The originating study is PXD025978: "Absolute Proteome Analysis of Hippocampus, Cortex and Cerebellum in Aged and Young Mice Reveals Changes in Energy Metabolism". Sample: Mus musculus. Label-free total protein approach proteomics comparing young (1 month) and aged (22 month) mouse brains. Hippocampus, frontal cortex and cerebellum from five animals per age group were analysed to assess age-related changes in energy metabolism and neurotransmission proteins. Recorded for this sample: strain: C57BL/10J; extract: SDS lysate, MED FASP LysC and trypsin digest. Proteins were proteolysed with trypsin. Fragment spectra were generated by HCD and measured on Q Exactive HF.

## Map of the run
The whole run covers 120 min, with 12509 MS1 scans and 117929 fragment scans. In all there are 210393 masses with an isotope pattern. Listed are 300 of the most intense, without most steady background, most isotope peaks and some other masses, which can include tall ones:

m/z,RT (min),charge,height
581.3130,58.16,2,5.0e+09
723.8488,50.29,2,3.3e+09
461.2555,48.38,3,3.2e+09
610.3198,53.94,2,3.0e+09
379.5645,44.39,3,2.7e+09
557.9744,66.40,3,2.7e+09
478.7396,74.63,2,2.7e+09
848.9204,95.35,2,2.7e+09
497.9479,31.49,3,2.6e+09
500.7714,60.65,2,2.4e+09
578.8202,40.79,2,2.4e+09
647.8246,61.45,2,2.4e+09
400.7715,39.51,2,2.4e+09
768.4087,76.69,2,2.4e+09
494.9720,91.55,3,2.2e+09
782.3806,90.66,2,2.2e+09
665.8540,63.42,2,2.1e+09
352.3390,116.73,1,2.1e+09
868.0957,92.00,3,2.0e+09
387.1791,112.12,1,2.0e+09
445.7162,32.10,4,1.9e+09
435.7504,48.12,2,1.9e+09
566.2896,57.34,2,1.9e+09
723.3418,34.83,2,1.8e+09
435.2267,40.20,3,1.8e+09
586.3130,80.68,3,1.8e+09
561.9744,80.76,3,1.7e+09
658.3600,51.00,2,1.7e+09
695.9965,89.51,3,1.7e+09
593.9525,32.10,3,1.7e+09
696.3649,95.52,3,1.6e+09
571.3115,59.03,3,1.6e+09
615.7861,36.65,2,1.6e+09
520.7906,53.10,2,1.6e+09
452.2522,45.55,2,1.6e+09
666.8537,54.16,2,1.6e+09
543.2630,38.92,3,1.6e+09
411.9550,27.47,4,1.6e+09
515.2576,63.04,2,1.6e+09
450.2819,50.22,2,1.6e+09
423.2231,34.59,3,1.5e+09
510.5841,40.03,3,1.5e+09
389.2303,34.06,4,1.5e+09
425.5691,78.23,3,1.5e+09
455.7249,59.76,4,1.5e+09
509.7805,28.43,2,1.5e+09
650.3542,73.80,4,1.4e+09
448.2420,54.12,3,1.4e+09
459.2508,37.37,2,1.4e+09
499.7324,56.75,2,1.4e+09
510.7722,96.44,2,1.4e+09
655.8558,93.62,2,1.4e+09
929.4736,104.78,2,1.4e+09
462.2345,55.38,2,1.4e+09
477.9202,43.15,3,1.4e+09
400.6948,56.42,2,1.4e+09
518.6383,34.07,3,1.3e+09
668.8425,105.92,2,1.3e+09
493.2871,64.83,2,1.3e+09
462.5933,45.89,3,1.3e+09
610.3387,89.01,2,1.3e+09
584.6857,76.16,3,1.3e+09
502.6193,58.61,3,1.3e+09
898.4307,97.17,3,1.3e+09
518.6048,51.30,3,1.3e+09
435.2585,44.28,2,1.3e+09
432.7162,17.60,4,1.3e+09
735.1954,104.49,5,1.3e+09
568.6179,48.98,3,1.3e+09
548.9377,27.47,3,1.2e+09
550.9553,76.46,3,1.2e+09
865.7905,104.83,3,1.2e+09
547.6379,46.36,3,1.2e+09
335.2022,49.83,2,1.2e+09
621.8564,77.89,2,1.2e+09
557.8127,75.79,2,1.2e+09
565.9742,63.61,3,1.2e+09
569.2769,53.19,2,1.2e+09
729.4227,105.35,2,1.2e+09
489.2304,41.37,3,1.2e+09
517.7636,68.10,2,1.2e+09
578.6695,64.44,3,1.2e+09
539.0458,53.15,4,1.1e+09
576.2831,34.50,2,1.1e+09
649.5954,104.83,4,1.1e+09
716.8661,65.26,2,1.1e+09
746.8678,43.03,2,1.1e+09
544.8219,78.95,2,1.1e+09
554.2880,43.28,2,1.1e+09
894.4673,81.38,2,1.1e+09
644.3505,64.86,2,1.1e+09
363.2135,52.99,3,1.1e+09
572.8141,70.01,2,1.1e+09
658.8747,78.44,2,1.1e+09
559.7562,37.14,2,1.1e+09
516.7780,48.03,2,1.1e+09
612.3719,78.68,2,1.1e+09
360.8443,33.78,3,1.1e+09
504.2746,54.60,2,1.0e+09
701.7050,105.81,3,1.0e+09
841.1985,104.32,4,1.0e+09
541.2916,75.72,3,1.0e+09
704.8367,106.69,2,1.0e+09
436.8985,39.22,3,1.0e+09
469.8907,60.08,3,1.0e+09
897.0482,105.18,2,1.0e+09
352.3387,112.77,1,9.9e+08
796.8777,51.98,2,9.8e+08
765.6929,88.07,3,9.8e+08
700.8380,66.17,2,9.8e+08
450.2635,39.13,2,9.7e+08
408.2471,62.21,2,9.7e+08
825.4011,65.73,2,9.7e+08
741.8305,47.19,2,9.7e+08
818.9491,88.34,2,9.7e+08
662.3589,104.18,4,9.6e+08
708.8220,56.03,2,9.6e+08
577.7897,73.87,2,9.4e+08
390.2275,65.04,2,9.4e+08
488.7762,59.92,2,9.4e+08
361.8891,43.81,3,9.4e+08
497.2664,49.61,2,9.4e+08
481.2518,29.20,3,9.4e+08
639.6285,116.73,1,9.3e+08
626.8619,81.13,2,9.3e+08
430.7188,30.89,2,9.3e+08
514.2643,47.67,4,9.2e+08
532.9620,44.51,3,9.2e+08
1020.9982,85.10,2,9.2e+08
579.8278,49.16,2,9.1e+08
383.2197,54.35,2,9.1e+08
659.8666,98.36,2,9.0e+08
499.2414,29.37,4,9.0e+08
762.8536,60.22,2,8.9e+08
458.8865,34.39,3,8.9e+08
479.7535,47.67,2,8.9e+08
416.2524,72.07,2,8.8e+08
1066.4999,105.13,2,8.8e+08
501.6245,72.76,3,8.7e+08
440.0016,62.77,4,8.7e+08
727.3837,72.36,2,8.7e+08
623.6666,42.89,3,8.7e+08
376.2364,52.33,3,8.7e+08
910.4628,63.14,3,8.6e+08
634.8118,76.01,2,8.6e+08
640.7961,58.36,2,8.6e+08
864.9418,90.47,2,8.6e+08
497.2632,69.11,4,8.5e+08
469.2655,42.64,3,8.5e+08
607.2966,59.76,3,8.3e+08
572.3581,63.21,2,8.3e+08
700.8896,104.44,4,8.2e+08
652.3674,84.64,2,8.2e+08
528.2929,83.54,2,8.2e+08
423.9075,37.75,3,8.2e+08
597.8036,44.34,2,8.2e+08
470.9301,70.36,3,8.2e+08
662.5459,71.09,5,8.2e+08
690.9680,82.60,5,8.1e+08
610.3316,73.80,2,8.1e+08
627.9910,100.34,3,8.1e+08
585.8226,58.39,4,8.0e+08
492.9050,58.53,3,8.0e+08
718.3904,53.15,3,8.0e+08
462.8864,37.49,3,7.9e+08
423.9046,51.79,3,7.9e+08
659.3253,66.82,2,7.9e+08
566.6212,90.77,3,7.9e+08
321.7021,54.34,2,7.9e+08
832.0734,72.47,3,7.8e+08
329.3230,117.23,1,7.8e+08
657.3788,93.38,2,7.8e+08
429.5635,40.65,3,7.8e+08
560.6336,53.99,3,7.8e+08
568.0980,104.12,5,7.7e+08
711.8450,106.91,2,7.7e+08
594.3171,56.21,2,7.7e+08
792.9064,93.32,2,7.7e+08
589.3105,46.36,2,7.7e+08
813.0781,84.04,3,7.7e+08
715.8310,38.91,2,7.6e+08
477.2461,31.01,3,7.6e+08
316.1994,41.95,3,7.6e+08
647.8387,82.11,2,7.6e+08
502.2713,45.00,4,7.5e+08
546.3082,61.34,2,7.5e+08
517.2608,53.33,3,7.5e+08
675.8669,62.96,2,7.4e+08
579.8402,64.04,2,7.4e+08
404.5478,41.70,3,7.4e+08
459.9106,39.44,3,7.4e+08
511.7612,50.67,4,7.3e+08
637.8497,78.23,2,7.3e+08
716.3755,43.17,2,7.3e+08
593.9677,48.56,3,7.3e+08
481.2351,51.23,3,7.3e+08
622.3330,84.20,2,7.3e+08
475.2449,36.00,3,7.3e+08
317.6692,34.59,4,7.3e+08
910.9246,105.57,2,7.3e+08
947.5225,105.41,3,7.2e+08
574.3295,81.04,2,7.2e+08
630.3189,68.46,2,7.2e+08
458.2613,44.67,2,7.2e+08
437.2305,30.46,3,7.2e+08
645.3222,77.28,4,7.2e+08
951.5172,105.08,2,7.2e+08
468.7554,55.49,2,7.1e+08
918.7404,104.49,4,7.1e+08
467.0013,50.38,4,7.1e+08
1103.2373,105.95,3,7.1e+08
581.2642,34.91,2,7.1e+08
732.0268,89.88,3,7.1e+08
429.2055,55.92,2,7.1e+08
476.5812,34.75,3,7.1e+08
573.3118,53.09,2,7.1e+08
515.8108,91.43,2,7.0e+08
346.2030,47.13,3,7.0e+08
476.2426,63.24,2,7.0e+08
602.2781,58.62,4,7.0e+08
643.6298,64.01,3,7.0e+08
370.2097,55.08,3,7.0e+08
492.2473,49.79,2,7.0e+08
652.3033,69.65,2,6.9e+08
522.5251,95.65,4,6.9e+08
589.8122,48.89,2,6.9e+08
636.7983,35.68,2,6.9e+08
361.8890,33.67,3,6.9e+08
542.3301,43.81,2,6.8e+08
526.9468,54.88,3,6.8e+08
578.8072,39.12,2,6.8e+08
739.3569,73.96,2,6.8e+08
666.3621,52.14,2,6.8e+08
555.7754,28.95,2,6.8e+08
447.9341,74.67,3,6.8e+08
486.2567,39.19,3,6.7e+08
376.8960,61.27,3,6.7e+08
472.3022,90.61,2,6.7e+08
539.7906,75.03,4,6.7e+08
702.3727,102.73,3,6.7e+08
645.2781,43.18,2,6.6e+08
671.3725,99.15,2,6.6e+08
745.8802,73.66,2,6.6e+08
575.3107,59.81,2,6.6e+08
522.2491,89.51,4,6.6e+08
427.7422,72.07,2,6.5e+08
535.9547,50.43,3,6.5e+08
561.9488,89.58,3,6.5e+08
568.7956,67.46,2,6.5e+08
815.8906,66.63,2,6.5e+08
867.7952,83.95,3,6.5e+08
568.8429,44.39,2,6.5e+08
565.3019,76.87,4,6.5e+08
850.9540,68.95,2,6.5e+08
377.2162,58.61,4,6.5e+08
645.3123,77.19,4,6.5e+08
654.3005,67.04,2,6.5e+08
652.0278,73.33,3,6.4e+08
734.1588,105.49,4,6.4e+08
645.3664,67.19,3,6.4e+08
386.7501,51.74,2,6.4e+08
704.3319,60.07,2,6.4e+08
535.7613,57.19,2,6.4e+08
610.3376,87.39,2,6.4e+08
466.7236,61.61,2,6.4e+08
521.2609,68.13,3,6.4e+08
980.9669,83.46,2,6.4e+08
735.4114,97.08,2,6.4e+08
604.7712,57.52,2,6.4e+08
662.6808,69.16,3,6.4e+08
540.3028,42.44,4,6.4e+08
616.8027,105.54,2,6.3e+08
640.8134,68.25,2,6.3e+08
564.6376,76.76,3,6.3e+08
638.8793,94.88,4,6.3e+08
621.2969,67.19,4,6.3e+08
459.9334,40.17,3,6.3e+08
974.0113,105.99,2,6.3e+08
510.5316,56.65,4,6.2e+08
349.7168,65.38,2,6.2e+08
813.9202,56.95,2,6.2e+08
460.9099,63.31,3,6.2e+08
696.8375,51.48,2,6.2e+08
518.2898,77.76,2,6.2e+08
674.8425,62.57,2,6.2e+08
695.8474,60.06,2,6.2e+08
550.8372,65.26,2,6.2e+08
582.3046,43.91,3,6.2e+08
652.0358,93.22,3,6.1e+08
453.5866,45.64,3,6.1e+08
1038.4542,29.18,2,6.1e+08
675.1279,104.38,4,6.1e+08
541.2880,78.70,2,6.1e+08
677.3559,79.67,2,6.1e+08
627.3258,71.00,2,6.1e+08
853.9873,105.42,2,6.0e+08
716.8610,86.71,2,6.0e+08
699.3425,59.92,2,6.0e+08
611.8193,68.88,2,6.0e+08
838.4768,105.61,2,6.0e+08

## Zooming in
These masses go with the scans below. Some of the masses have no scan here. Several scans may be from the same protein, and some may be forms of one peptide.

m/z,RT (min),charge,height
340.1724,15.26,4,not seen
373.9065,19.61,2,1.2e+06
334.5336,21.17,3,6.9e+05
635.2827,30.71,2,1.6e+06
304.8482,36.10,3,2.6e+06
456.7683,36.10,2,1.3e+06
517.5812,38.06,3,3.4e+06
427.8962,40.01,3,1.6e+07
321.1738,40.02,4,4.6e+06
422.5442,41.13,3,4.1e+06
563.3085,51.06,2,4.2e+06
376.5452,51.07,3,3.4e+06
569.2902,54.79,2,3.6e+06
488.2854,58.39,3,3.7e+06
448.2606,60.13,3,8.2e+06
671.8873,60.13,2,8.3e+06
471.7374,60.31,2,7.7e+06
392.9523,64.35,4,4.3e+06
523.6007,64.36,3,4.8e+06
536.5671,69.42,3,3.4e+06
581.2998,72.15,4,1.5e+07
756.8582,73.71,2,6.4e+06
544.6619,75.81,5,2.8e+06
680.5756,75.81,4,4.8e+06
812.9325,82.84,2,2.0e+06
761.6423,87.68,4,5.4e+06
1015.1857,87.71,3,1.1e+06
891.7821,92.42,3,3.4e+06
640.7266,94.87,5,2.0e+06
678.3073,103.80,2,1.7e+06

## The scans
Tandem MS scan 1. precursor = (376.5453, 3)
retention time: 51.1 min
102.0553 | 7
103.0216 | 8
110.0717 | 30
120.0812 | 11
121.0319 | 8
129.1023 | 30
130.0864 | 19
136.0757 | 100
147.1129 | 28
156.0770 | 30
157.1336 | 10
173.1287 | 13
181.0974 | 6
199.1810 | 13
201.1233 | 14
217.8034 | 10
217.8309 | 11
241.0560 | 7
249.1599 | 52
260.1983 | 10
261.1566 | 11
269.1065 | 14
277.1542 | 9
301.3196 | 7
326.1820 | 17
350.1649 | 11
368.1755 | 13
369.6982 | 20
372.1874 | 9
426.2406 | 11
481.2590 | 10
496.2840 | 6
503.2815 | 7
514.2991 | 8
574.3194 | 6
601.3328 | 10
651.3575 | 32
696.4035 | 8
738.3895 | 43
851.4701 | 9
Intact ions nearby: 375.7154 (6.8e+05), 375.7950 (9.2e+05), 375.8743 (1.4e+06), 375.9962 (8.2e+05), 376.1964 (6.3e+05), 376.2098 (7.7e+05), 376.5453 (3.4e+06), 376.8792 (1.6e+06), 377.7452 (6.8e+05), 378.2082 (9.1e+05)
Proposed peptides:
- HMVLAALENK via the M+2 peak (0.90)
Source protein: N-alpha-acetyltransferase 10 (Naa10, Q9QY36)
Peak labels: 129.1023 = y1-H2O+, 110.0717 = imm(H), 147.1129 = y1+, 130.0864 = y1-NH3+, 269.1065 = b2+, 368.1755 = b3+, 261.1566 = y2+, 350.1649 = b3-H2O+, 481.2590 = b4+, 372.1874 = y3-H2O+, 102.0553 = imm(E), 503.2815 = y4+, 574.3194 = y5+

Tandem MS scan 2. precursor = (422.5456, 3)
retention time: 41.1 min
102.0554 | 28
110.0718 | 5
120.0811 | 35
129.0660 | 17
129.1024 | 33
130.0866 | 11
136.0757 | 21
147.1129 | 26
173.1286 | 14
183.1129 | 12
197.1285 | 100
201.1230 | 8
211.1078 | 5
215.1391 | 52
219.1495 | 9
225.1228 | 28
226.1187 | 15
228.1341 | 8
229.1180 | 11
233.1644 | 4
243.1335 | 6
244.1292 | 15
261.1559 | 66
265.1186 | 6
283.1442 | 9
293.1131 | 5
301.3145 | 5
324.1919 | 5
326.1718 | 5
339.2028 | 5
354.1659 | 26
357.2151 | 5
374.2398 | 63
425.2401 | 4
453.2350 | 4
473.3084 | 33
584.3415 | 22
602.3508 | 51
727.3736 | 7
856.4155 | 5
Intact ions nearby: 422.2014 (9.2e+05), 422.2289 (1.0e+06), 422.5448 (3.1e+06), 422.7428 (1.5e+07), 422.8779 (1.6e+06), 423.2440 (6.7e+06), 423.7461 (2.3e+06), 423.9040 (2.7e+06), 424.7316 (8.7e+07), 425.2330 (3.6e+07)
Proposed peptides:
- VFYELQHSDK (0.65)
Source protein: Ubiquitin carboxyl-terminal hydrolase 7 (Usp7, Q6A4J8), if the peptide is right
Peak labels: 120.0811 = imm(F), 129.1024 = y1-H2O+, 102.0554 = imm(E), 147.1129 = y1+, 136.0757 = imm(Y), 244.1292 = y2-H2O+, 130.0866 = y1-NH3+, 219.1495 = a2+, 727.3736 = y6+, 856.4155 = y7+, 110.0718 = imm(H)

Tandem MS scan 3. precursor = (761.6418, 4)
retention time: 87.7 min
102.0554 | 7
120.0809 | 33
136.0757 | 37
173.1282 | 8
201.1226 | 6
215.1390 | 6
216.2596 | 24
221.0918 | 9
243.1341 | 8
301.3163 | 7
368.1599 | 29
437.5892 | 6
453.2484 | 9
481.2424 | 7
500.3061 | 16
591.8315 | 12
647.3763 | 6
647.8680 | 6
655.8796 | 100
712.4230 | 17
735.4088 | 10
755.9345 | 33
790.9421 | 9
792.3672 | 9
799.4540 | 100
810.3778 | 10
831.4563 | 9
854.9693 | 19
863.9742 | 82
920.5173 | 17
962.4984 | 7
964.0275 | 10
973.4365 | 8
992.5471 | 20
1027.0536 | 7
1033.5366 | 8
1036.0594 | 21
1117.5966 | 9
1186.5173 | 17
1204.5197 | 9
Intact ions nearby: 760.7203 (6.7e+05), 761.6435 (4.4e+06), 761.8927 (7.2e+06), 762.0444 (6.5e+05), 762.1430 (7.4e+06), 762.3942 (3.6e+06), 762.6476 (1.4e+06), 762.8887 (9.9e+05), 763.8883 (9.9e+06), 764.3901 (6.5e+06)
Proposed peptides:
- YGFLGGSQYSGSLESSIPVDVARQRELK (0.99)
Source protein: TBC1 domain family member 10B (Tbc1d10b, Q8BHL3)
Peak labels: 655.8796 = y11++, 799.4540 = y14++, 863.9742 = y15++, 136.0757 = imm(Y), 120.0809 = imm(F), 755.9345 = y13++, 368.1599 = b3+, 1036.0594 = y19++, 992.5471 = y18++, 854.9693 = y15-H2O++, 920.5173 = y16++, 1186.5173 = b12-H2O+, 712.4230 = y12++, 500.3061 = y8++, 810.3778 = b8+, 964.0275 = y17++, 1117.5966 = y20++, 1204.5197 = b12+, 221.0918 = b2+, 790.9421 = y14-NH3++, 453.2484 = a4+, 792.3672 = b8-H2O+, 173.1282 = int. SL-CO, 973.4365 = b9+, 243.1341 = int. LE, 1027.0536 = y19-H2O++, 102.0554 = imm(E), 481.2424 = b4+, 437.5892 = y11+++, 201.1226 = int. SL, 215.1390 = int. LE-CO

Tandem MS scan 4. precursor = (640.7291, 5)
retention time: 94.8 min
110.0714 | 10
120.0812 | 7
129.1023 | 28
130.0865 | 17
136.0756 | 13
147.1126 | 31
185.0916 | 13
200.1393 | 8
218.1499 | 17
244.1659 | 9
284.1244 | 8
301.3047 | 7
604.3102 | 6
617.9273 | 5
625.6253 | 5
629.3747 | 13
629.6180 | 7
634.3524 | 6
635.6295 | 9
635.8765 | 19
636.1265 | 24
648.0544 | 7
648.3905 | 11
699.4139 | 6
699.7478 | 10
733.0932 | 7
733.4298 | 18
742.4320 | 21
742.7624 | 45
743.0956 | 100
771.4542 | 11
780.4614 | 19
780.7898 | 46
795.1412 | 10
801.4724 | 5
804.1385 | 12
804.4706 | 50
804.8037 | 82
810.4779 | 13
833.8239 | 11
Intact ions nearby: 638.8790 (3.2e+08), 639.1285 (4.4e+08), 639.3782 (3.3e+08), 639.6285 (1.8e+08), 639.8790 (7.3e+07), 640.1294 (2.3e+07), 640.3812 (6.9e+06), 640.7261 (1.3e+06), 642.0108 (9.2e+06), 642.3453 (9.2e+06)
Proposed peptides:
- DPANYILHAVLVHSGDNHGGHYVVYLNPK (0.60)
Source protein: Ubiquitin carboxyl-terminal hydrolase 7 (Usp7, Q6A4J8), if the peptide is right
Peak labels: 147.1126 = y1+, 129.1023 = y1-H2O+, 733.4298 = y6+, 130.0865 = y1-NH3+, 136.0756 = imm(Y), 185.0916 = a2+, 110.0714 = imm(H), 244.1659 = y2+, 284.1244 = b3+, 634.3524 = y5+

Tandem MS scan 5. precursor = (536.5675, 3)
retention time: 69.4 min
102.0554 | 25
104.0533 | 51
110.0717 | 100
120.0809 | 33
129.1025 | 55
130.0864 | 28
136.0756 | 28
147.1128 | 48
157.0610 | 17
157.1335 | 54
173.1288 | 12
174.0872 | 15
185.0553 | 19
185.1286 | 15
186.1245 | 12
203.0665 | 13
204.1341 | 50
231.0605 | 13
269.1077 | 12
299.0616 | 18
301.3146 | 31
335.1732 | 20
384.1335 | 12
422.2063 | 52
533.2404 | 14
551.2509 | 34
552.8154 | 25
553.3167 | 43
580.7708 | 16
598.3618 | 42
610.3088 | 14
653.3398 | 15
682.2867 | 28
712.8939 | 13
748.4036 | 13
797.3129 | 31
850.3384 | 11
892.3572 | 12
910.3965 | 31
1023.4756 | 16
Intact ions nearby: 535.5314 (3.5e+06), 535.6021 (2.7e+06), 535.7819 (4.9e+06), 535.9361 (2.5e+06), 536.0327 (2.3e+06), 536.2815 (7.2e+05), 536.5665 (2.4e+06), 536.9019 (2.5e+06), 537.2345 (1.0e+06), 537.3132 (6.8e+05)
Proposed peptides:
- NSDMHLLDMESMGK (0.99)
Source protein: Rab GTPase-activating protein 1-like (Rabgap1l, A6H6A9)
Peak labels: 110.0717 = imm(H), 129.1025 = y1-H2O+, 422.2063 = y4+, 104.0533 = imm(M), 204.1341 = y2+, 147.1128 = y1+, 551.2509 = y5+, 797.3129 = y7+, 910.3965 = y8+, 682.2867 = y6+, 130.0864 = y1-NH3+, 102.0554 = imm(E), 335.1732 = y3+, 185.0553 = b2-NH3+, 580.7708 = y10++, 1023.4756 = y9+, 174.0872 = a2+, 533.2404 = y5-H2O+, 203.0665 = int. SD, 186.1245 = y2-H2O+, 384.1335 = int. DMH, 269.1077 = int. MH

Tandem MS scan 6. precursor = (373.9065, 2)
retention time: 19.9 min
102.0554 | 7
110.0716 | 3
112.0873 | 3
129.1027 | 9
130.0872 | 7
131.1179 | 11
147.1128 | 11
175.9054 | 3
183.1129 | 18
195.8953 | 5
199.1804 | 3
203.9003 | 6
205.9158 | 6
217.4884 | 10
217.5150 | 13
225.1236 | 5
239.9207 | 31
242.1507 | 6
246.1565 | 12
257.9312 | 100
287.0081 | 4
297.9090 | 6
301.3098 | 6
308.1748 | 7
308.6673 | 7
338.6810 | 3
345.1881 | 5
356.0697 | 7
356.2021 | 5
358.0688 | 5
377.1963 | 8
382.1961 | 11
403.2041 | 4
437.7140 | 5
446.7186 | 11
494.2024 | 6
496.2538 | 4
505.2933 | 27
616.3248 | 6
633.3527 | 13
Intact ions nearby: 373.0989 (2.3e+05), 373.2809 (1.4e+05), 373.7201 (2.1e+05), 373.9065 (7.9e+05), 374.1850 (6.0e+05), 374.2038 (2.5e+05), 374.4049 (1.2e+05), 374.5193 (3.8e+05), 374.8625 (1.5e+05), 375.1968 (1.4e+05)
Proposed peptides: no peptide assigned

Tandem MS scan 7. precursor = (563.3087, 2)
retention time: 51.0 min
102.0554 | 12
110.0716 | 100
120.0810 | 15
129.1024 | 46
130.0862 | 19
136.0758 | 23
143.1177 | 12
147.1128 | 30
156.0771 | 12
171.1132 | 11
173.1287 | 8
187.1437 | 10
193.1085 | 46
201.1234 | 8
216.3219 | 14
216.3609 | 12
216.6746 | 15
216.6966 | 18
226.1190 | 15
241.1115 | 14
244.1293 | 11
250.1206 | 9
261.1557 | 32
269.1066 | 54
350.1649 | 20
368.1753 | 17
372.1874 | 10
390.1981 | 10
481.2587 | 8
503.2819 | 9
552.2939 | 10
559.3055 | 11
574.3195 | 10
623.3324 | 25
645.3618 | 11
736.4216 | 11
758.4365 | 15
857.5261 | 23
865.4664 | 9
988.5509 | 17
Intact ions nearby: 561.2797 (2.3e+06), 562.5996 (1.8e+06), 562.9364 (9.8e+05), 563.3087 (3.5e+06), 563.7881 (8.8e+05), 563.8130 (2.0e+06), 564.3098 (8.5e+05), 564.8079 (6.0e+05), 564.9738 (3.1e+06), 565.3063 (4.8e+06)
Proposed peptides:
- HMVLAALENK (0.99)
Source protein: N-alpha-acetyltransferase 10 (Naa10, Q9QY36)
Peak labels: 110.0716 = imm(H), 269.1066 = b2+, 129.1024 = y1-H2O+, 261.1557 = y2+, 147.1128 = y1+, 623.3324 = b6+, 350.1649 = b3-H2O+, 130.0862 = y1-NH3+, 368.1753 = b3+, 988.5509 = y9+, 758.4365 = y7+, 241.1115 = a2+, 102.0554 = imm(E), 244.1293 = y2-NH3+, 736.4216 = b7+, 645.3618 = y6+, 552.2939 = b5+, 574.3195 = y5+, 372.1874 = y3-H2O+, 390.1981 = y3+, 503.2819 = y4+, 865.4664 = b8+, 481.2587 = b4+

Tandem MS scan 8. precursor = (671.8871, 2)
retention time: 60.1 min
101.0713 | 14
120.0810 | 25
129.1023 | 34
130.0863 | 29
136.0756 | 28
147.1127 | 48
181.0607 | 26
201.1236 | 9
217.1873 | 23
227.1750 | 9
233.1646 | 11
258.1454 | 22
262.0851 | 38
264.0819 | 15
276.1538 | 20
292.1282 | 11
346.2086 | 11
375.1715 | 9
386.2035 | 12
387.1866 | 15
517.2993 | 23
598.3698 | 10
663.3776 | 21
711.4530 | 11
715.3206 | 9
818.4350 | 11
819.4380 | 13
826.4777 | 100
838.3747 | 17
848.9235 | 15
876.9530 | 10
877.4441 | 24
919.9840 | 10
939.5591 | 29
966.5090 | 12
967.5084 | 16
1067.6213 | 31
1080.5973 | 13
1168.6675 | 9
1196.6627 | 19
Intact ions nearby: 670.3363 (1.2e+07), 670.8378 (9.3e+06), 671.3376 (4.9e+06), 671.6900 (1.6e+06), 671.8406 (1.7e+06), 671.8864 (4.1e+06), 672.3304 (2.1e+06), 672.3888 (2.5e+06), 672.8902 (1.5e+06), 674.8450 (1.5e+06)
Proposed peptides:
- RIQSLLDIQEK (0.99)
Source protein: Ubiquitin carboxyl-terminal hydrolase 7 (Usp7, Q6A4J8)
Peak labels: 826.4777 = b7+, 147.1127 = y1+, 129.1023 = y1-H2O+, 1067.6213 = b9+, 130.0863 = y1-NH3+, 939.5591 = b8+, 517.2993 = y4+, 258.1454 = y2-H2O+, 663.3776 = precursor-NH3++, 276.1538 = y2+, 1196.6627 = b10+, 387.1866 = y3-NH3+, 101.0713 = imm(Q), 386.2035 = y3-H2O+, 711.4530 = b6+, 598.3698 = b5+, 227.1750 = int. LL, 1168.6675 = y10-H2O+, 201.1236 = int. SL

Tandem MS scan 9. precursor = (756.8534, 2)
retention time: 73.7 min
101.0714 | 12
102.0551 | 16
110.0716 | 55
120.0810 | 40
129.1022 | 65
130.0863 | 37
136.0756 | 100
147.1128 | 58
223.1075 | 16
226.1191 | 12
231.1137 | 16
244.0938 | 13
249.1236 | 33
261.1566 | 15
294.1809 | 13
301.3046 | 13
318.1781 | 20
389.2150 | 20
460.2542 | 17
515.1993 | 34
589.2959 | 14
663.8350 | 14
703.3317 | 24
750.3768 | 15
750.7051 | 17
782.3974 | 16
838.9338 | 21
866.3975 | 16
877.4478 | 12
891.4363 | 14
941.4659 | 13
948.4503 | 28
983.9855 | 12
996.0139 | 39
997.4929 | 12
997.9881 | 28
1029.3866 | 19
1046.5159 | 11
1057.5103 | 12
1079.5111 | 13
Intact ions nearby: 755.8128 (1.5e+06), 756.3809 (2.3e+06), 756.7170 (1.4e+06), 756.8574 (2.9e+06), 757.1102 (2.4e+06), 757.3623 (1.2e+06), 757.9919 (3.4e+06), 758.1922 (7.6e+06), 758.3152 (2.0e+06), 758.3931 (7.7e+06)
Proposed peptides: unassigned

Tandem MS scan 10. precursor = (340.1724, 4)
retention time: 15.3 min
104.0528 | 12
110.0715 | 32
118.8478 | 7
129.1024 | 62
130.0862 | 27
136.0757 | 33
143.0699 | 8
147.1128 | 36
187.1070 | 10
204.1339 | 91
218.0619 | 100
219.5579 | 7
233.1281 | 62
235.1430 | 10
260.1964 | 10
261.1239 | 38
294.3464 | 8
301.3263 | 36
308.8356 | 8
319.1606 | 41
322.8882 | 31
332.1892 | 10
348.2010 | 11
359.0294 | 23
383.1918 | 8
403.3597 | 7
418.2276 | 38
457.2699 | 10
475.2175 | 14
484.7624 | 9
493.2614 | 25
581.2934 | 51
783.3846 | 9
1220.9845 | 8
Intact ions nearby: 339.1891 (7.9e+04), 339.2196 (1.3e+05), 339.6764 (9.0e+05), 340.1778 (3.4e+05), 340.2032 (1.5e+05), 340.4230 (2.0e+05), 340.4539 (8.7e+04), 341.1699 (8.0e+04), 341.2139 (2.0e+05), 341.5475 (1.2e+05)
Proposed peptides: not identified

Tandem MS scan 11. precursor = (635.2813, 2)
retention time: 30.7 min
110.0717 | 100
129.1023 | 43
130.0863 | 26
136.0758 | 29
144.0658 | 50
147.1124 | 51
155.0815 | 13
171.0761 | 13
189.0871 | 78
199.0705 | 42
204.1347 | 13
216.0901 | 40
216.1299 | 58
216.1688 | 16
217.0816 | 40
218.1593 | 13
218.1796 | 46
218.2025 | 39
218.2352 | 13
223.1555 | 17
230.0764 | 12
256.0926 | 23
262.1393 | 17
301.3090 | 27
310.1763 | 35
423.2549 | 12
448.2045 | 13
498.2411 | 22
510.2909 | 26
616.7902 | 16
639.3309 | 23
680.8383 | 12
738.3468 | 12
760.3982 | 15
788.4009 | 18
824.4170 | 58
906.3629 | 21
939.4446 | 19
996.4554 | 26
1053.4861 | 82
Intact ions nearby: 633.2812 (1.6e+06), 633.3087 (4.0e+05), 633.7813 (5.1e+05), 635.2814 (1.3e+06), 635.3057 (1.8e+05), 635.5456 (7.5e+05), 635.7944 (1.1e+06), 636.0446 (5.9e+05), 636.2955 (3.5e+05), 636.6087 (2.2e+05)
Proposed peptides:
- DTGGDGQESLYK (0.99)
Source protein: Rab GTPase-activating protein 1-like (Rabgap1l, A6H6A9)
Peak labels: 1053.4861 = y10+, 189.0871 = a2+, 824.4170 = y7+, 147.1124 = y1+, 129.1023 = y1-H2O+, 199.0705 = b2-H2O+, 217.0816 = b2+, 310.1763 = y2+, 136.0758 = imm(Y), 996.4554 = y9+, 130.0863 = y1-NH3+, 510.2909 = y4+, 639.3309 = y5+, 256.0926 = b3-H2O+, 939.4446 = y8+, 230.0764 = int. GGD, 423.2549 = y3+

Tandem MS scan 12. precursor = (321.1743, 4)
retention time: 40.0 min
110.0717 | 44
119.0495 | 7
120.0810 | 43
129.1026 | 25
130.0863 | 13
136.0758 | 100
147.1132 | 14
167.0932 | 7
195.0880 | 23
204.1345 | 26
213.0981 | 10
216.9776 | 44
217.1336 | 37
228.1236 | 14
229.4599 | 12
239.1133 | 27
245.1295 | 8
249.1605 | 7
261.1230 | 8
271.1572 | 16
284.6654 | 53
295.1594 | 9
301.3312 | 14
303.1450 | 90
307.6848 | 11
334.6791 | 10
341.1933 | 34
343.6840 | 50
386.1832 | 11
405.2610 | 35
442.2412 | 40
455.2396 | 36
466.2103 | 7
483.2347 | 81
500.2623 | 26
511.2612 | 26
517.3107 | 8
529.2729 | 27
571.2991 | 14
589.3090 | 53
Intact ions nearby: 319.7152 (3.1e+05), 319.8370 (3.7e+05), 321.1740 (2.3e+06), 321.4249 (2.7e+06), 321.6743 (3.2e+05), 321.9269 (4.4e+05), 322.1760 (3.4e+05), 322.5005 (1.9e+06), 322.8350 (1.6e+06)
Proposed peptides:
- YRYIPFTHGK (0.99)
Source protein: Protein RER1 (Rer1, Q9CQU3)
Peak labels: 136.0758 = imm(Y), 303.1450 = b2-NH3+, 483.2347 = b3+, 589.3090 = y5+, 343.6840 = y6++, 110.0717 = imm(H), 120.0810 = imm(F), 442.2412 = y4+, 217.1336 = int. PF-CO, 455.2396 = a3+, 341.1933 = y3+, 239.1133 = int. TH, 204.1345 = y2+, 129.1026 = y1-H2O+, 195.0880 = int. HG, 147.1132 = y1+, 571.2991 = y5-H2O+, 130.0863 = y1-NH3+, 229.4599 = y6+++, 386.1832 = int. FTH, 334.6791 = y6-H2O++, 295.1594 = y5++, 245.1295 = int. PF, 466.2103 = b3-NH3+, 167.0932 = int. HG-CO

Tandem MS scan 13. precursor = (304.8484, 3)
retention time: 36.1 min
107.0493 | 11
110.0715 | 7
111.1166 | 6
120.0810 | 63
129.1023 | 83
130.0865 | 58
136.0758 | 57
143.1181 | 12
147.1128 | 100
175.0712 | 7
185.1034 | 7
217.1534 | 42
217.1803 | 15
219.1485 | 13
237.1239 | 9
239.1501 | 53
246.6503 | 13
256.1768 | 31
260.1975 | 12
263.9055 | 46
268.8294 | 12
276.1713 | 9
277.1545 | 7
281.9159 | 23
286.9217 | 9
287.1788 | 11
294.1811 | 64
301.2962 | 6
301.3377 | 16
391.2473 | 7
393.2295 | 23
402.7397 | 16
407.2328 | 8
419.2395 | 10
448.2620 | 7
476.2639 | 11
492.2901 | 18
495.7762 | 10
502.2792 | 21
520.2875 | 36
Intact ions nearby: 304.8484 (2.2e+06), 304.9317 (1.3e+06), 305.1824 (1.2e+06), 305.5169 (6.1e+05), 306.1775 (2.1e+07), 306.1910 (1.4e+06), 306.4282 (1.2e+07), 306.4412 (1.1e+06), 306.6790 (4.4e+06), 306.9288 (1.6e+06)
Proposed peptides:
- VRYTVFK (0.99)
Source protein: Ubiquitin carboxyl-terminal hydrolase 7 (Usp7, Q6A4J8)
Peak labels: 147.1128 = y1+, 129.1023 = y1-H2O+, 294.1811 = y2+, 120.0810 = b2-NH3++, 130.0865 = y1-NH3+, 136.0758 = imm(Y), 239.1501 = b2-NH3+, 520.2875 = b4+, 256.1768 = b2+, 502.2792 = b4-H2O+, 492.2901 = a4+, 419.2395 = b3+, 276.1713 = y2-H2O+, 407.2328 = y6++, 391.2473 = a3+, 277.1545 = y2-NH3+

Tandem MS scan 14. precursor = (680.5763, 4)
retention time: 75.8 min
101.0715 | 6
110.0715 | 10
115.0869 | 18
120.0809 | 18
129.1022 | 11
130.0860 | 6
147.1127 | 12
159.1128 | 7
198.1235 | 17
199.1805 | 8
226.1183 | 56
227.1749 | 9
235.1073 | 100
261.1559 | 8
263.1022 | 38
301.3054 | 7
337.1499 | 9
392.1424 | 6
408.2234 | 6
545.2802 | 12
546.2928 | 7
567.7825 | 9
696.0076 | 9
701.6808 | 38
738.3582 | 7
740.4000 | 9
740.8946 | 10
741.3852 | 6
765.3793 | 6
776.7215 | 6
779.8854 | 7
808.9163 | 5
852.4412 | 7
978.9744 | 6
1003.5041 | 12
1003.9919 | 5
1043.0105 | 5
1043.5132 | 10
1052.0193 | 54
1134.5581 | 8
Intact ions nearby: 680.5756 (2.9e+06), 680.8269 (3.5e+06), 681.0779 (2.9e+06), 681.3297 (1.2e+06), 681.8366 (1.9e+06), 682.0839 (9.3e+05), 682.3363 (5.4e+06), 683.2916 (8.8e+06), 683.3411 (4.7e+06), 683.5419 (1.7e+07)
Proposed peptides:
- DFEPQPGNMSHPRPWLGLDHFNK (0.99)
Source protein: Ubiquitin carboxyl-terminal hydrolase 7 (Usp7, Q6A4J8)
Peak labels: 235.1073 = a2+, 226.1183 = int. PQ, 1052.0193 = y18++, 263.1022 = b2+, 701.6808 = y18+++, 120.0809 = imm(F), 198.1235 = int. PQ-CO, 545.2802 = y4+, 147.1127 = y1+, 1003.5041 = y17++, 129.1022 = y1-H2O+, 110.0715 = imm(H), 1043.5132 = y18-NH3++, 740.4000 = y12++, 261.1559 = y2+, 852.4412 = y14++, 101.0715 = imm(Q), 392.1424 = b3+, 408.2234 = y3+, 130.0860 = y1-NH3+, 776.7215 = y20+++, 1043.0105 = y18-H2O++, 808.9163 = y13++

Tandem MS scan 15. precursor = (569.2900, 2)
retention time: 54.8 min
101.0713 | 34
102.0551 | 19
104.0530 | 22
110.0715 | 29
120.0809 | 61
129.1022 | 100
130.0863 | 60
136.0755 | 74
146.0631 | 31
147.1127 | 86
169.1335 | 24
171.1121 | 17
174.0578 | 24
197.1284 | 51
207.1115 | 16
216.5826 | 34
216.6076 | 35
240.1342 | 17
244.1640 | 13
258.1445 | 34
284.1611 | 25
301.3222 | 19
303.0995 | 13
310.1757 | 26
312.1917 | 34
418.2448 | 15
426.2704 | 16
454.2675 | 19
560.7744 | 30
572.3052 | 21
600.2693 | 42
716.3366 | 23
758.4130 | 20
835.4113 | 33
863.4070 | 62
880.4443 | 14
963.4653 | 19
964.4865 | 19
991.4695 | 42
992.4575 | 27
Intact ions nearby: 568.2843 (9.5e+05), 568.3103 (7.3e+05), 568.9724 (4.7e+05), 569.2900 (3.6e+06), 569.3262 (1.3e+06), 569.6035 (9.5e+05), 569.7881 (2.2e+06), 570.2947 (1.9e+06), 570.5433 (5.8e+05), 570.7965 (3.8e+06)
Proposed peptides:
- [Acetyl]-MEVRASFQK (0.99)
Source protein: Rab GTPase-activating protein 1-like (Rabgap1l, A6H6A9)
Peak labels: 129.1022 = y1-H2O+, 147.1127 = y1+, 863.4070 = b7+, 120.0809 = imm(F), 130.0863 = y1-NH3+, 991.4695 = b8+, 101.0713 = imm(Q), 258.1445 = y2-NH3+, 835.4113 = a7+, 146.0631 = a1+, 560.7744 = precursor-NH3++, 174.0578 = b1+, 716.3366 = b6+, 104.0530 = imm(M), 963.4653 = a8+, 102.0551 = imm(E), 418.2448 = y7++, 303.0995 = b2+

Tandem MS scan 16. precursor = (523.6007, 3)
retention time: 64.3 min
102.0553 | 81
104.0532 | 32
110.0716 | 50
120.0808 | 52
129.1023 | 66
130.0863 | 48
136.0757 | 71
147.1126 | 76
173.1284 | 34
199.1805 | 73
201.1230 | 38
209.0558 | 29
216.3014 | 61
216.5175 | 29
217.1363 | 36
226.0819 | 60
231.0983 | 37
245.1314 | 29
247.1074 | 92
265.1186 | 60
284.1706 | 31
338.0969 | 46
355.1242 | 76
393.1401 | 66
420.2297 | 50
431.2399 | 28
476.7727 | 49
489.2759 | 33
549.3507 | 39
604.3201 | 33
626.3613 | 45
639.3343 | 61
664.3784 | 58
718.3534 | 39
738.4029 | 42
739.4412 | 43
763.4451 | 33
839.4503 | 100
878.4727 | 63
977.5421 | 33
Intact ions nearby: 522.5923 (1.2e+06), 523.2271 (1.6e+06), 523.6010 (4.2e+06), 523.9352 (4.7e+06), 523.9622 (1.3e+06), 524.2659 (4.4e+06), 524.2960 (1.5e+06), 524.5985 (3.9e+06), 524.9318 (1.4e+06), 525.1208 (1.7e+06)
Proposed peptides:
- ENEMLITVAHFHK (0.99)
Source protein: Ubiquitin carboxyl-terminal hydrolase 7 (Usp7, Q6A4J8)
Peak labels: 839.4503 = y7+, 102.0553 = a1+, 147.1126 = y1+, 355.1242 = b3-H2O+, 129.1023 = y1-H2O+, 639.3343 = y5+, 226.0819 = b2-H2O+, 120.0808 = imm(F), 110.0716 = imm(H), 420.2297 = y7++, 476.7727 = y8++, 130.0863 = y1-NH3+, 738.4029 = y6+, 201.1230 = int. TV, 217.1363 = int. ML-CO, 173.1284 = int. TV-CO, 104.0532 = imm(M), 284.1706 = y2+, 245.1314 = int. ML, 431.2399 = y3+
Likely interfering peptide: EYATEVDVDFVRK (3+, m/z 524.26): 549.3507 = y4+, 664.3784 = y5+, 763.4451 = y6+, 878.4727 = y7+, 977.5421 = y8+

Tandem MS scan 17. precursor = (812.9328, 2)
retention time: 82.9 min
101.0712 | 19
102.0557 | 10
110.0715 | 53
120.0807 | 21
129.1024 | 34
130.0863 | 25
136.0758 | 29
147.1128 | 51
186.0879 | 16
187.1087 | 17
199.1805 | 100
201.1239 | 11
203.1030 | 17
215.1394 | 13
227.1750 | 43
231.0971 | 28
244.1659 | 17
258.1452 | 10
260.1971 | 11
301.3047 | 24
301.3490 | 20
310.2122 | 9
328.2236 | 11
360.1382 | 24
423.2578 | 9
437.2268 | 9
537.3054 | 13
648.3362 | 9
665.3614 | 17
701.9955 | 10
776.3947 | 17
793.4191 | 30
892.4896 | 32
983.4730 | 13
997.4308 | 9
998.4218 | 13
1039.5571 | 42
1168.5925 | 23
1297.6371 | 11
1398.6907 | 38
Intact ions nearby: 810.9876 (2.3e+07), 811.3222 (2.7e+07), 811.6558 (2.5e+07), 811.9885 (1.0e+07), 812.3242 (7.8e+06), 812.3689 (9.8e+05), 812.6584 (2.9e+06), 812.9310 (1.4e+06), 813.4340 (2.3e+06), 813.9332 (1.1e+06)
Proposed peptides:
- IITEEFVQQNYLK (0.99)
Source protein: Necdin (Ndn, P25233)
Peak labels: 199.1805 = a2+, 147.1128 = y1+, 227.1750 = b2+, 1039.5571 = y8+, 1398.6907 = y11+, 129.1024 = y1-H2O+, 892.4896 = y7+, 793.4191 = y6+, 136.0758 = imm(Y), 231.0971 = int. TE, 130.0863 = y1-NH3+, 360.1382 = int. TEE, 1168.5925 = y9+, 120.0807 = imm(F), 101.0712 = imm(Q), 203.1030 = int. TE-CO, 776.3947 = y6-NH3+, 665.3614 = y5+, 537.3054 = y4+, 215.1394 = int. IT, 1297.6371 = y10+, 328.2236 = b3+, 260.1971 = y2+, 102.0557 = imm(E), 310.2122 = b3-H2O+, 423.2578 = y3+, 648.3362 = y5-NH3+

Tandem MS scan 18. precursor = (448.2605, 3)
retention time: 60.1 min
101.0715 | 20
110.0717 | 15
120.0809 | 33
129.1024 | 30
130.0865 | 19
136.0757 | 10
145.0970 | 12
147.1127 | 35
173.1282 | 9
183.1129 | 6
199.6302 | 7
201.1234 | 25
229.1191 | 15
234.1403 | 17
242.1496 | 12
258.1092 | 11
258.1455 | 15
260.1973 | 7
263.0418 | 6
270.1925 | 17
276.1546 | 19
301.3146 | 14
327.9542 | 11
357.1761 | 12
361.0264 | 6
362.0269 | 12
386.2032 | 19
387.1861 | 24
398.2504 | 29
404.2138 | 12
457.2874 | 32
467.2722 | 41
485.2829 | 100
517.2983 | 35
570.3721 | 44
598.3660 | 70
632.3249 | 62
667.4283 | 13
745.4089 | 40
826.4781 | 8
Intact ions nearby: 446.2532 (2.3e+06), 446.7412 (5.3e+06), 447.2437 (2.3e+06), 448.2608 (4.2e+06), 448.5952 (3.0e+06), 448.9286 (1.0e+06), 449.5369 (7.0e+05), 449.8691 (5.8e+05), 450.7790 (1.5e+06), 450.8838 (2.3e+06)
Same neutral mass as scan 8, in a different charge state and at about the same time. Recurring here: scan 8's b5+, b7+, y1+, y2+ and y4+.
Proposed peptides:
- RIQSLLDIQEK (0.99)
Source protein: Ubiquitin carboxyl-terminal hydrolase 7 (Usp7, Q6A4J8)
Peak labels: 485.2829 = b4+, 598.3660 = b5+, 632.3249 = y5+, 570.3721 = a5+, 467.2722 = b4-H2O+, 745.4089 = y6+, 517.2983 = y4+, 147.1127 = y1+, 457.2874 = a4+, 129.1024 = y1-H2O+, 398.2504 = b3+, 201.1234 = int. SL, 387.1861 = y3-NH3+, 101.0715 = imm(Q), 130.0865 = y1-NH3+, 386.2032 = y3-H2O+, 276.1546 = y2+, 234.1403 = b4-H2O++, 270.1925 = b2+, 258.1455 = y2-H2O+, 229.1191 = int. LD, 357.1761 = int. DIQ, 404.2138 = y3+, 242.1496 = int. IQ, 258.1092 = int. QE, 173.1282 = int. SL-CO, 826.4781 = b7+, 199.6302 = b3++, 183.1129 = int. SL-H2O

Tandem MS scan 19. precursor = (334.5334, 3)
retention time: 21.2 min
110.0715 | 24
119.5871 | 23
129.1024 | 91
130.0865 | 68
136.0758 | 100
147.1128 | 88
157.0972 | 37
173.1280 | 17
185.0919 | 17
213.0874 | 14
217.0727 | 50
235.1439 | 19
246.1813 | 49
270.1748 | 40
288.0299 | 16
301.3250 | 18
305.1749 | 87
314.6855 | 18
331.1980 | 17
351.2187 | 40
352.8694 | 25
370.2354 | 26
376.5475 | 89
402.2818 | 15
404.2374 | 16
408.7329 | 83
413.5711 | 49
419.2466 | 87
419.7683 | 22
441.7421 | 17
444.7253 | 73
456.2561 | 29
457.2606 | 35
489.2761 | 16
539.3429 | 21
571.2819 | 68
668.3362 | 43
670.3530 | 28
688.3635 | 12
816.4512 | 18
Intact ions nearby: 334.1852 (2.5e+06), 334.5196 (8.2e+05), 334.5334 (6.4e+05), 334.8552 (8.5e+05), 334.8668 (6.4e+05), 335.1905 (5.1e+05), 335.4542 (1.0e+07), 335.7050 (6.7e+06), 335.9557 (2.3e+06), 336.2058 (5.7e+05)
Proposed peptides:
- YVSLHVRK (0.99)
Source protein: N-alpha-acetyltransferase 10 (Naa10, Q9QY36) (or a close relative)
Peak labels: 136.0758 = imm(Y), 129.1024 = y1-H2O+, 147.1128 = y1+, 419.2466 = b7-H2O++, 130.0865 = y1-NH3+, 270.1748 = y4++, 370.2354 = y6++, 110.0715 = imm(H), 419.7683 = y7++, 539.3429 = y4+, 235.1439 = a2+, 402.2818 = y3+

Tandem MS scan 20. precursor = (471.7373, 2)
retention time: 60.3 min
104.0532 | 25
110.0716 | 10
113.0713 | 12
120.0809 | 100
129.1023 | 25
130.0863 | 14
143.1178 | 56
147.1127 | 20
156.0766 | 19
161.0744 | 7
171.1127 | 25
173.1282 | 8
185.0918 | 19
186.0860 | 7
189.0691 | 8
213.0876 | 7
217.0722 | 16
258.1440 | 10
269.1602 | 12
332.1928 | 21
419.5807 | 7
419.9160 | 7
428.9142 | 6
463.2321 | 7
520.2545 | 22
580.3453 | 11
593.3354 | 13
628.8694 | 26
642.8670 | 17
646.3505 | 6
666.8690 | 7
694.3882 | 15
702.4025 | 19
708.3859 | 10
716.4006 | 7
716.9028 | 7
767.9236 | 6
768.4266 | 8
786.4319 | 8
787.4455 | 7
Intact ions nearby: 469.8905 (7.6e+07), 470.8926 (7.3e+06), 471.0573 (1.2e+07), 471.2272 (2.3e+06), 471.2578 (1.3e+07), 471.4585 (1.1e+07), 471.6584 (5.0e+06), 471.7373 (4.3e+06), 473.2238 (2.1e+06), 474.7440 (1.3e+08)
Proposed peptides:
- DPANYILH (0.35)
- LGSSEHGQK (0.05)
Different peptides fit this precursor.
Source protein: Ubiquitin carboxyl-terminal hydrolase 7 (Usp7, Q6A4J8), if the peptide is right
Peak labels (top candidate): 185.0918 = a2+, 156.0766 = y1+, 269.1602 = y2+, 110.0716 = imm(H), 463.2321 = precursor-NH3++, 213.0876 = b2+

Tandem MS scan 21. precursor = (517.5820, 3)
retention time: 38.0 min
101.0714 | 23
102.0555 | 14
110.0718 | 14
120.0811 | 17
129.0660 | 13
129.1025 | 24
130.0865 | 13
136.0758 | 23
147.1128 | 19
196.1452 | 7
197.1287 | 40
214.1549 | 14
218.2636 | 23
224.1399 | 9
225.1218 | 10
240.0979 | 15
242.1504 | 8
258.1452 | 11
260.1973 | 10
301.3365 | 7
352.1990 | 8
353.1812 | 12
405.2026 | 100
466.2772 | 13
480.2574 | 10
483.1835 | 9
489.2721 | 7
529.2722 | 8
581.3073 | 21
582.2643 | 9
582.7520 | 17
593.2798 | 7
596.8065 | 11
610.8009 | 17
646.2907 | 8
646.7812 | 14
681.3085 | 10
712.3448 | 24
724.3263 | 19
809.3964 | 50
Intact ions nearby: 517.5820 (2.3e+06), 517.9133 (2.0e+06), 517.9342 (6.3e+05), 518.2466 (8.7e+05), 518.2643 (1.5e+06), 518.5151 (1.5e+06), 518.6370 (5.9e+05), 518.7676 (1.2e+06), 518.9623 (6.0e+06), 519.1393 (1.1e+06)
Proposed peptides:
- QLQQEDPMDRYK (0.99)
Source protein: Rab GTPase-activating protein 1-like (Rabgap1l, A6H6A9)
Peak labels: 405.2026 = y6++, 809.3964 = y6+, 129.1025 = y1-H2O+, 712.3448 = y5+, 101.0714 = a1+, 136.0758 = imm(Y), 581.3073 = y4+, 724.3263 = b6-H2O+, 147.1128 = y1+, 582.7520 = y9-NH3++, 102.0555 = imm(E), 646.7812 = y10-NH3++, 214.1549 = a2+, 130.0865 = y1-NH3+, 466.2772 = y3+, 353.1812 = b3-NH3+, 225.1218 = b2-NH3+, 480.2574 = b4-H2O+, 224.1399 = b2-H2O+, 582.2643 = y9-H2O++, 352.1990 = b3-H2O+, 242.1504 = b2+, 646.2907 = y10-H2O++

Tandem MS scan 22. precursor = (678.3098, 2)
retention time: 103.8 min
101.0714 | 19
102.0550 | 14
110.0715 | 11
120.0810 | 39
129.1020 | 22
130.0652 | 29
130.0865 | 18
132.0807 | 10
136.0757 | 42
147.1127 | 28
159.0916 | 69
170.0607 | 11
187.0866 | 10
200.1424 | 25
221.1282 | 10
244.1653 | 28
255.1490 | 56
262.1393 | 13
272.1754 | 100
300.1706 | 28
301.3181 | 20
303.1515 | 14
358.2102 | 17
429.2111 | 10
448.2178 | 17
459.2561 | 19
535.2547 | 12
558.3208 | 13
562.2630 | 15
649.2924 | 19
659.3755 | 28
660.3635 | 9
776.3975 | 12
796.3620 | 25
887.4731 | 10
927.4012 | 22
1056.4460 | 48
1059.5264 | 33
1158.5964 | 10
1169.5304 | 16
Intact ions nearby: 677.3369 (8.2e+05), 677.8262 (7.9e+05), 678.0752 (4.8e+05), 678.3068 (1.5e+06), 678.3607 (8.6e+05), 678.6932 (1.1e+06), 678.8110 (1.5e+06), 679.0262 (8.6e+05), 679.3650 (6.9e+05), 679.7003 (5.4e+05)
Proposed peptides:
- WLEMFSNWDK (0.99)
Source protein: TBC1 domain family member 10B (Tbc1d10b, Q8BHL3)
Peak labels: 272.1754 = a2+, 159.0916 = imm(W), 1056.4460 = y8+, 120.0810 = imm(F), 300.1706 = b2+, 147.1127 = y1+, 796.3620 = y6+, 129.1020 = y1-H2O+, 927.4012 = y7+, 649.2924 = y5+, 130.0865 = y1-NH3+, 448.2178 = y3+, 1169.5304 = y9+, 562.2630 = y4+, 102.0550 = imm(E), 262.1393 = y2+, 429.2111 = b3+

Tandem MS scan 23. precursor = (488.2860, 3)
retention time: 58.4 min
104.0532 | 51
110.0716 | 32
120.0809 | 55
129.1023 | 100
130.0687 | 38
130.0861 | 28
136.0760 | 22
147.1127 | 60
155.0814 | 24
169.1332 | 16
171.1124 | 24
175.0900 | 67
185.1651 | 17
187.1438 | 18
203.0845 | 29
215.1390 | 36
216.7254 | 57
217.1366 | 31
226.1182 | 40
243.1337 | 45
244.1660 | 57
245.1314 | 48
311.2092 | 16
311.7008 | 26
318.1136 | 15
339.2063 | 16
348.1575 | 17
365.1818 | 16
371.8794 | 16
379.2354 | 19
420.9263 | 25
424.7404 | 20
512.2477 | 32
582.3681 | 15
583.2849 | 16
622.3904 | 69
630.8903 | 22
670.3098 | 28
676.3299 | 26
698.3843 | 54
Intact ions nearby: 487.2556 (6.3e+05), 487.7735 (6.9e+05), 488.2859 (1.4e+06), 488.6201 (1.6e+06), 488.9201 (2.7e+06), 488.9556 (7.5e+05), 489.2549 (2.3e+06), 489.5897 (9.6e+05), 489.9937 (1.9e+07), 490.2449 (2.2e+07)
Proposed peptides:
- MAPGALTAKPPLAPK (0.85)
Source protein: TBC1 domain family member 10B (Tbc1d10b, Q8BHL3)
Peak labels: 129.1023 = y1-H2O+, 622.3904 = y6+, 175.0900 = a2+, 147.1127 = y1+, 244.1660 = y2+, 104.0532 = imm(M), 226.1182 = int. APG, 203.0845 = b2+, 130.0861 = y1-NH3+, 311.7008 = y6++, 420.9263 = y13+++, 630.8903 = y13++, 379.2354 = int. PPLA, 339.2063 = int. PGAL, 582.3681 = y12++

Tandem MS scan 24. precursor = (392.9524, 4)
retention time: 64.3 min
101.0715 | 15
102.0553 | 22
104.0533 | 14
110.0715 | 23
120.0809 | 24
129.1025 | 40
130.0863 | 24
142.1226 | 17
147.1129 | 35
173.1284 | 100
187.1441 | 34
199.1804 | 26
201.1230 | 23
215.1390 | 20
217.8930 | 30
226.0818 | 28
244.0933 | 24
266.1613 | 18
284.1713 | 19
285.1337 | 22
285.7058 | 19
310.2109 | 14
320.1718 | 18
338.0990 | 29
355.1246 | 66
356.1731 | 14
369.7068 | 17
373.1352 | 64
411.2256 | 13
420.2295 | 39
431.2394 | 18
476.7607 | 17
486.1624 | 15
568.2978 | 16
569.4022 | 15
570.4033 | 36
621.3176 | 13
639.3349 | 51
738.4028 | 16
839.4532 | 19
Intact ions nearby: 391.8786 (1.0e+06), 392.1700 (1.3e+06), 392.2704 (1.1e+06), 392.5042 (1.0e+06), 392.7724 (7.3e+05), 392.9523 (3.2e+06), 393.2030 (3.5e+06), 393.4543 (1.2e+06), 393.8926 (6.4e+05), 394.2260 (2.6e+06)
Same neutral mass as scan 16, in a different charge state and at about the same time. Recurring here: scan 16's y1+, y2+, y3+, y5+, y6+, y7+ and y7++.
Proposed peptides:
- ENEMLITVAHFHK (0.99)
Source protein: Ubiquitin carboxyl-terminal hydrolase 7 (Usp7, Q6A4J8)
Peak labels: 173.1284 = int. TV-CO, 355.1246 = b3-H2O+, 373.1352 = b3+, 639.3349 = y5+, 129.1025 = y1-H2O+, 420.2295 = y7++, 147.1129 = y1+, 187.1441 = int. IT-CO, 226.0818 = b2-H2O+, 120.0809 = imm(F), 130.0863 = y1-NH3+, 244.0933 = b2+, 110.0715 = imm(H), 201.1230 = int. TV, 102.0553 = a1+, 285.1337 = int. HF, 215.1390 = int. IT, 284.1713 = y2+, 839.4532 = y7+, 266.1613 = y2-H2O+, 431.2394 = y3+, 320.1718 = y5++, 369.7068 = y6++, 568.2978 = y4+, 738.4028 = y6+, 486.1624 = b4-H2O+, 104.0533 = imm(M), 356.1731 = int. AHF, 411.2256 = y7-H2O++

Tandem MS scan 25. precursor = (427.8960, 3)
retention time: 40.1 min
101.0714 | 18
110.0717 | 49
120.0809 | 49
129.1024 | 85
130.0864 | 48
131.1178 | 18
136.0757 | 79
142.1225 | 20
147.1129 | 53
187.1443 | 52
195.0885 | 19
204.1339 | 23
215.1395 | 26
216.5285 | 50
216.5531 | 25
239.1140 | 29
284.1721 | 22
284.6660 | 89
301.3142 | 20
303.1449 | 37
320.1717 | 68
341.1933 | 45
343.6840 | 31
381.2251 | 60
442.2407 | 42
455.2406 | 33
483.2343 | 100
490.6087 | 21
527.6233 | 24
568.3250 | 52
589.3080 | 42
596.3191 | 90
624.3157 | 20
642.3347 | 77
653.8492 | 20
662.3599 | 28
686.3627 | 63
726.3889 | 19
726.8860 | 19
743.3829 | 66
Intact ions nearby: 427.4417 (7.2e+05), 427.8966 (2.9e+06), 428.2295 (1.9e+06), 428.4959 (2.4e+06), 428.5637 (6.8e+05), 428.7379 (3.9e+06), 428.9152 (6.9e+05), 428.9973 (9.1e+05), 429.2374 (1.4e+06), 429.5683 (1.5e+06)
The same neutral mass as scan 12, at another charge and at about the same time. The peaks in common include scan 12's b3+, y1+, y2+, y3+, y4+, y5+ and y6++.
Proposed peptides:
- YRYIPFTHGK (0.99)
Source protein: Protein RER1 (Rer1, Q9CQU3)
Peak labels: 483.2343 = b3+, 596.3191 = b4+, 129.1024 = y1-H2O+, 136.0757 = imm(Y), 320.1717 = b2+, 686.3627 = y6+, 147.1129 = y1+, 568.3250 = a4+, 120.0809 = imm(F), 110.0717 = imm(H), 130.0864 = y1-NH3+, 341.1933 = y3+, 442.2407 = y4+, 589.3080 = y5+, 303.1449 = b2-NH3+, 455.2406 = a3+, 343.6840 = y6++, 239.1140 = int. TH, 204.1339 = y2+, 195.0885 = int. HG

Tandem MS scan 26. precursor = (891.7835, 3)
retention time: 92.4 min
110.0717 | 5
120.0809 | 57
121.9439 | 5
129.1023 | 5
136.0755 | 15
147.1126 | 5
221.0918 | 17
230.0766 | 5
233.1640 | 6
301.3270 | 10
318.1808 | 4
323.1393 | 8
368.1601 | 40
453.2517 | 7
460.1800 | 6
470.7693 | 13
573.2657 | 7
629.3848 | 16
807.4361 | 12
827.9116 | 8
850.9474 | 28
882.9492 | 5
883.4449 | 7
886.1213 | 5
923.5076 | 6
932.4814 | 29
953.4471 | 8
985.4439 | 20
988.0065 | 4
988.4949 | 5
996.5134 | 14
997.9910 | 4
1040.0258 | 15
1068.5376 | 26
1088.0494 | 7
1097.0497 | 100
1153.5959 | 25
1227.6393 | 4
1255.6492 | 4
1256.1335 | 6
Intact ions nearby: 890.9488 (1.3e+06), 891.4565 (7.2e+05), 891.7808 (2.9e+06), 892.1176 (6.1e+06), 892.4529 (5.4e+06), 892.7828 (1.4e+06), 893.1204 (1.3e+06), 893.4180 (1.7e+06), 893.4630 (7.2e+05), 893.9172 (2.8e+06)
Compared with scan 3, the neutral mass is about 370.21 Da lighter. The peaks in common include scan 3's b2+ and b3+. Moved by the same mass, divided by the ion's charge: scan 3's y11++ to 470.7693 (y8++ here), y18++ to 807.4361 (y15++ here), y19++ to 850.9474 (y16++ here), y20++ to 932.4814 (y17++ here).
Proposed peptides:
- YGFLGGSQYSGSLESSIPVDVARQR (0.99)
Source protein: TBC1 domain family member 10B (Tbc1d10b, Q8BHL3)
Peak labels: 1097.0497 = y21++, 120.0809 = imm(F), 368.1601 = b3+, 932.4814 = y17++, 850.9474 = y16++, 1068.5376 = y20++, 1153.5959 = y22++, 221.0918 = b2+, 629.3848 = y5+, 136.0755 = imm(Y), 1040.0258 = y19++, 996.5134 = y18++, 470.7693 = y8++, 807.4361 = y15++, 1088.0494 = y21-H2O++, 923.5076 = y8-NH3+, 318.1808 = int. GFL, 988.0065 = y18-NH3++

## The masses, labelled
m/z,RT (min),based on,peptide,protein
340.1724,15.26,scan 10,no label,-
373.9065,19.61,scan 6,no label,-
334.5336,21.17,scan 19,YVSLHVRK,Naa10 (or a close relative)
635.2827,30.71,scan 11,DTGGDGQESLYK,Rabgap1l
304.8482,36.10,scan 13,VRYTVFK,Usp7
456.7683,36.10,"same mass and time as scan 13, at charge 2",VRYTVFK,Usp7
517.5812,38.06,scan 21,QLQQEDPMDRYK,Rabgap1l
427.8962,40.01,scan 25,YRYIPFTHGK,Rer1
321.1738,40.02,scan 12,YRYIPFTHGK,Rer1
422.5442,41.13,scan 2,VFYELQHSDK (uncertain),"Usp7, if the peptide is right"
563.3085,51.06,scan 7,HMVLAALENK,Naa10
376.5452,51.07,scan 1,HMVLAALENK via the M+2 peak,Naa10
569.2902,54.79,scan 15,[Acetyl]-MEVRASFQK,Rabgap1l
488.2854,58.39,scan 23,MAPGALTAKPPLAPK,Tbc1d10b
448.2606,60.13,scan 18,RIQSLLDIQEK,Usp7
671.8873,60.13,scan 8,RIQSLLDIQEK,Usp7
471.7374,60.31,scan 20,DPANYILH (only a guess),"Usp7, if the peptide is right"
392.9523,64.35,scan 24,ENEMLITVAHFHK,Usp7
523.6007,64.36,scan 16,ENEMLITVAHFHK,Usp7
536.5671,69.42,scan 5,NSDMHLLDMESMGK,Rabgap1l
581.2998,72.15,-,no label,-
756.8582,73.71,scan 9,no label,-
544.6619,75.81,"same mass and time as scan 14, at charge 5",DFEPQPGNMSHPRPWLGLDHFNK,Usp7
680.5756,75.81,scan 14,DFEPQPGNMSHPRPWLGLDHFNK,Usp7
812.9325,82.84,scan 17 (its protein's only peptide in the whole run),IITEEFVQQNYLK,Ndn (rests on one peptide)
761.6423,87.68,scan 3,YGFLGGSQYSGSLESSIPVDVARQRELK,Tbc1d10b
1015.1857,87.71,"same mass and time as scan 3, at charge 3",YGFLGGSQYSGSLESSIPVDVARQRELK,Tbc1d10b
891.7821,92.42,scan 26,YGFLGGSQYSGSLESSIPVDVARQR,Tbc1d10b
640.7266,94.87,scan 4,DPANYILHAVLVHSGDNHGGHYVVYLNPK (uncertain),"Usp7, if the peptide is right"
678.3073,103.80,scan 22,WLEMFSNWDK,Tbc1d10b

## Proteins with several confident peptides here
- Scans 1, 7 and 19: 2 peptides of N-alpha-acetyltransferase 10 (Naa10, Q9QY36). These scans cover residues 106-113 and 170-179 of its 235 residues. 1 of the peptides could also come from a close relative.
- Scans 3, 22, 23 and 26: 4 peptides of TBC1 domain family member 10B (Tbc1d10b, Q8BHL3). These scans cover residues 144-158 and 293-330 of its 798 residues.
- Scans 5, 11, 15 and 21: 4 peptides of Rab GTPase-activating protein 1-like (Rabgap1l, A6H6A9). These scans cover residues 1-9, 343-356, 594-605 and 800-811 of its 815 residues.
- Scans 8, 13, 14, 16, 18 and 24: 4 peptides of Ubiquitin carboxyl-terminal hydrolase 7 (Usp7, Q6A4J8). These scans cover residues 590-596, 986-998, 1024-1034 and 1063-1085 of its 1103 residues. Scans 2, 4 and 20 may belong here too.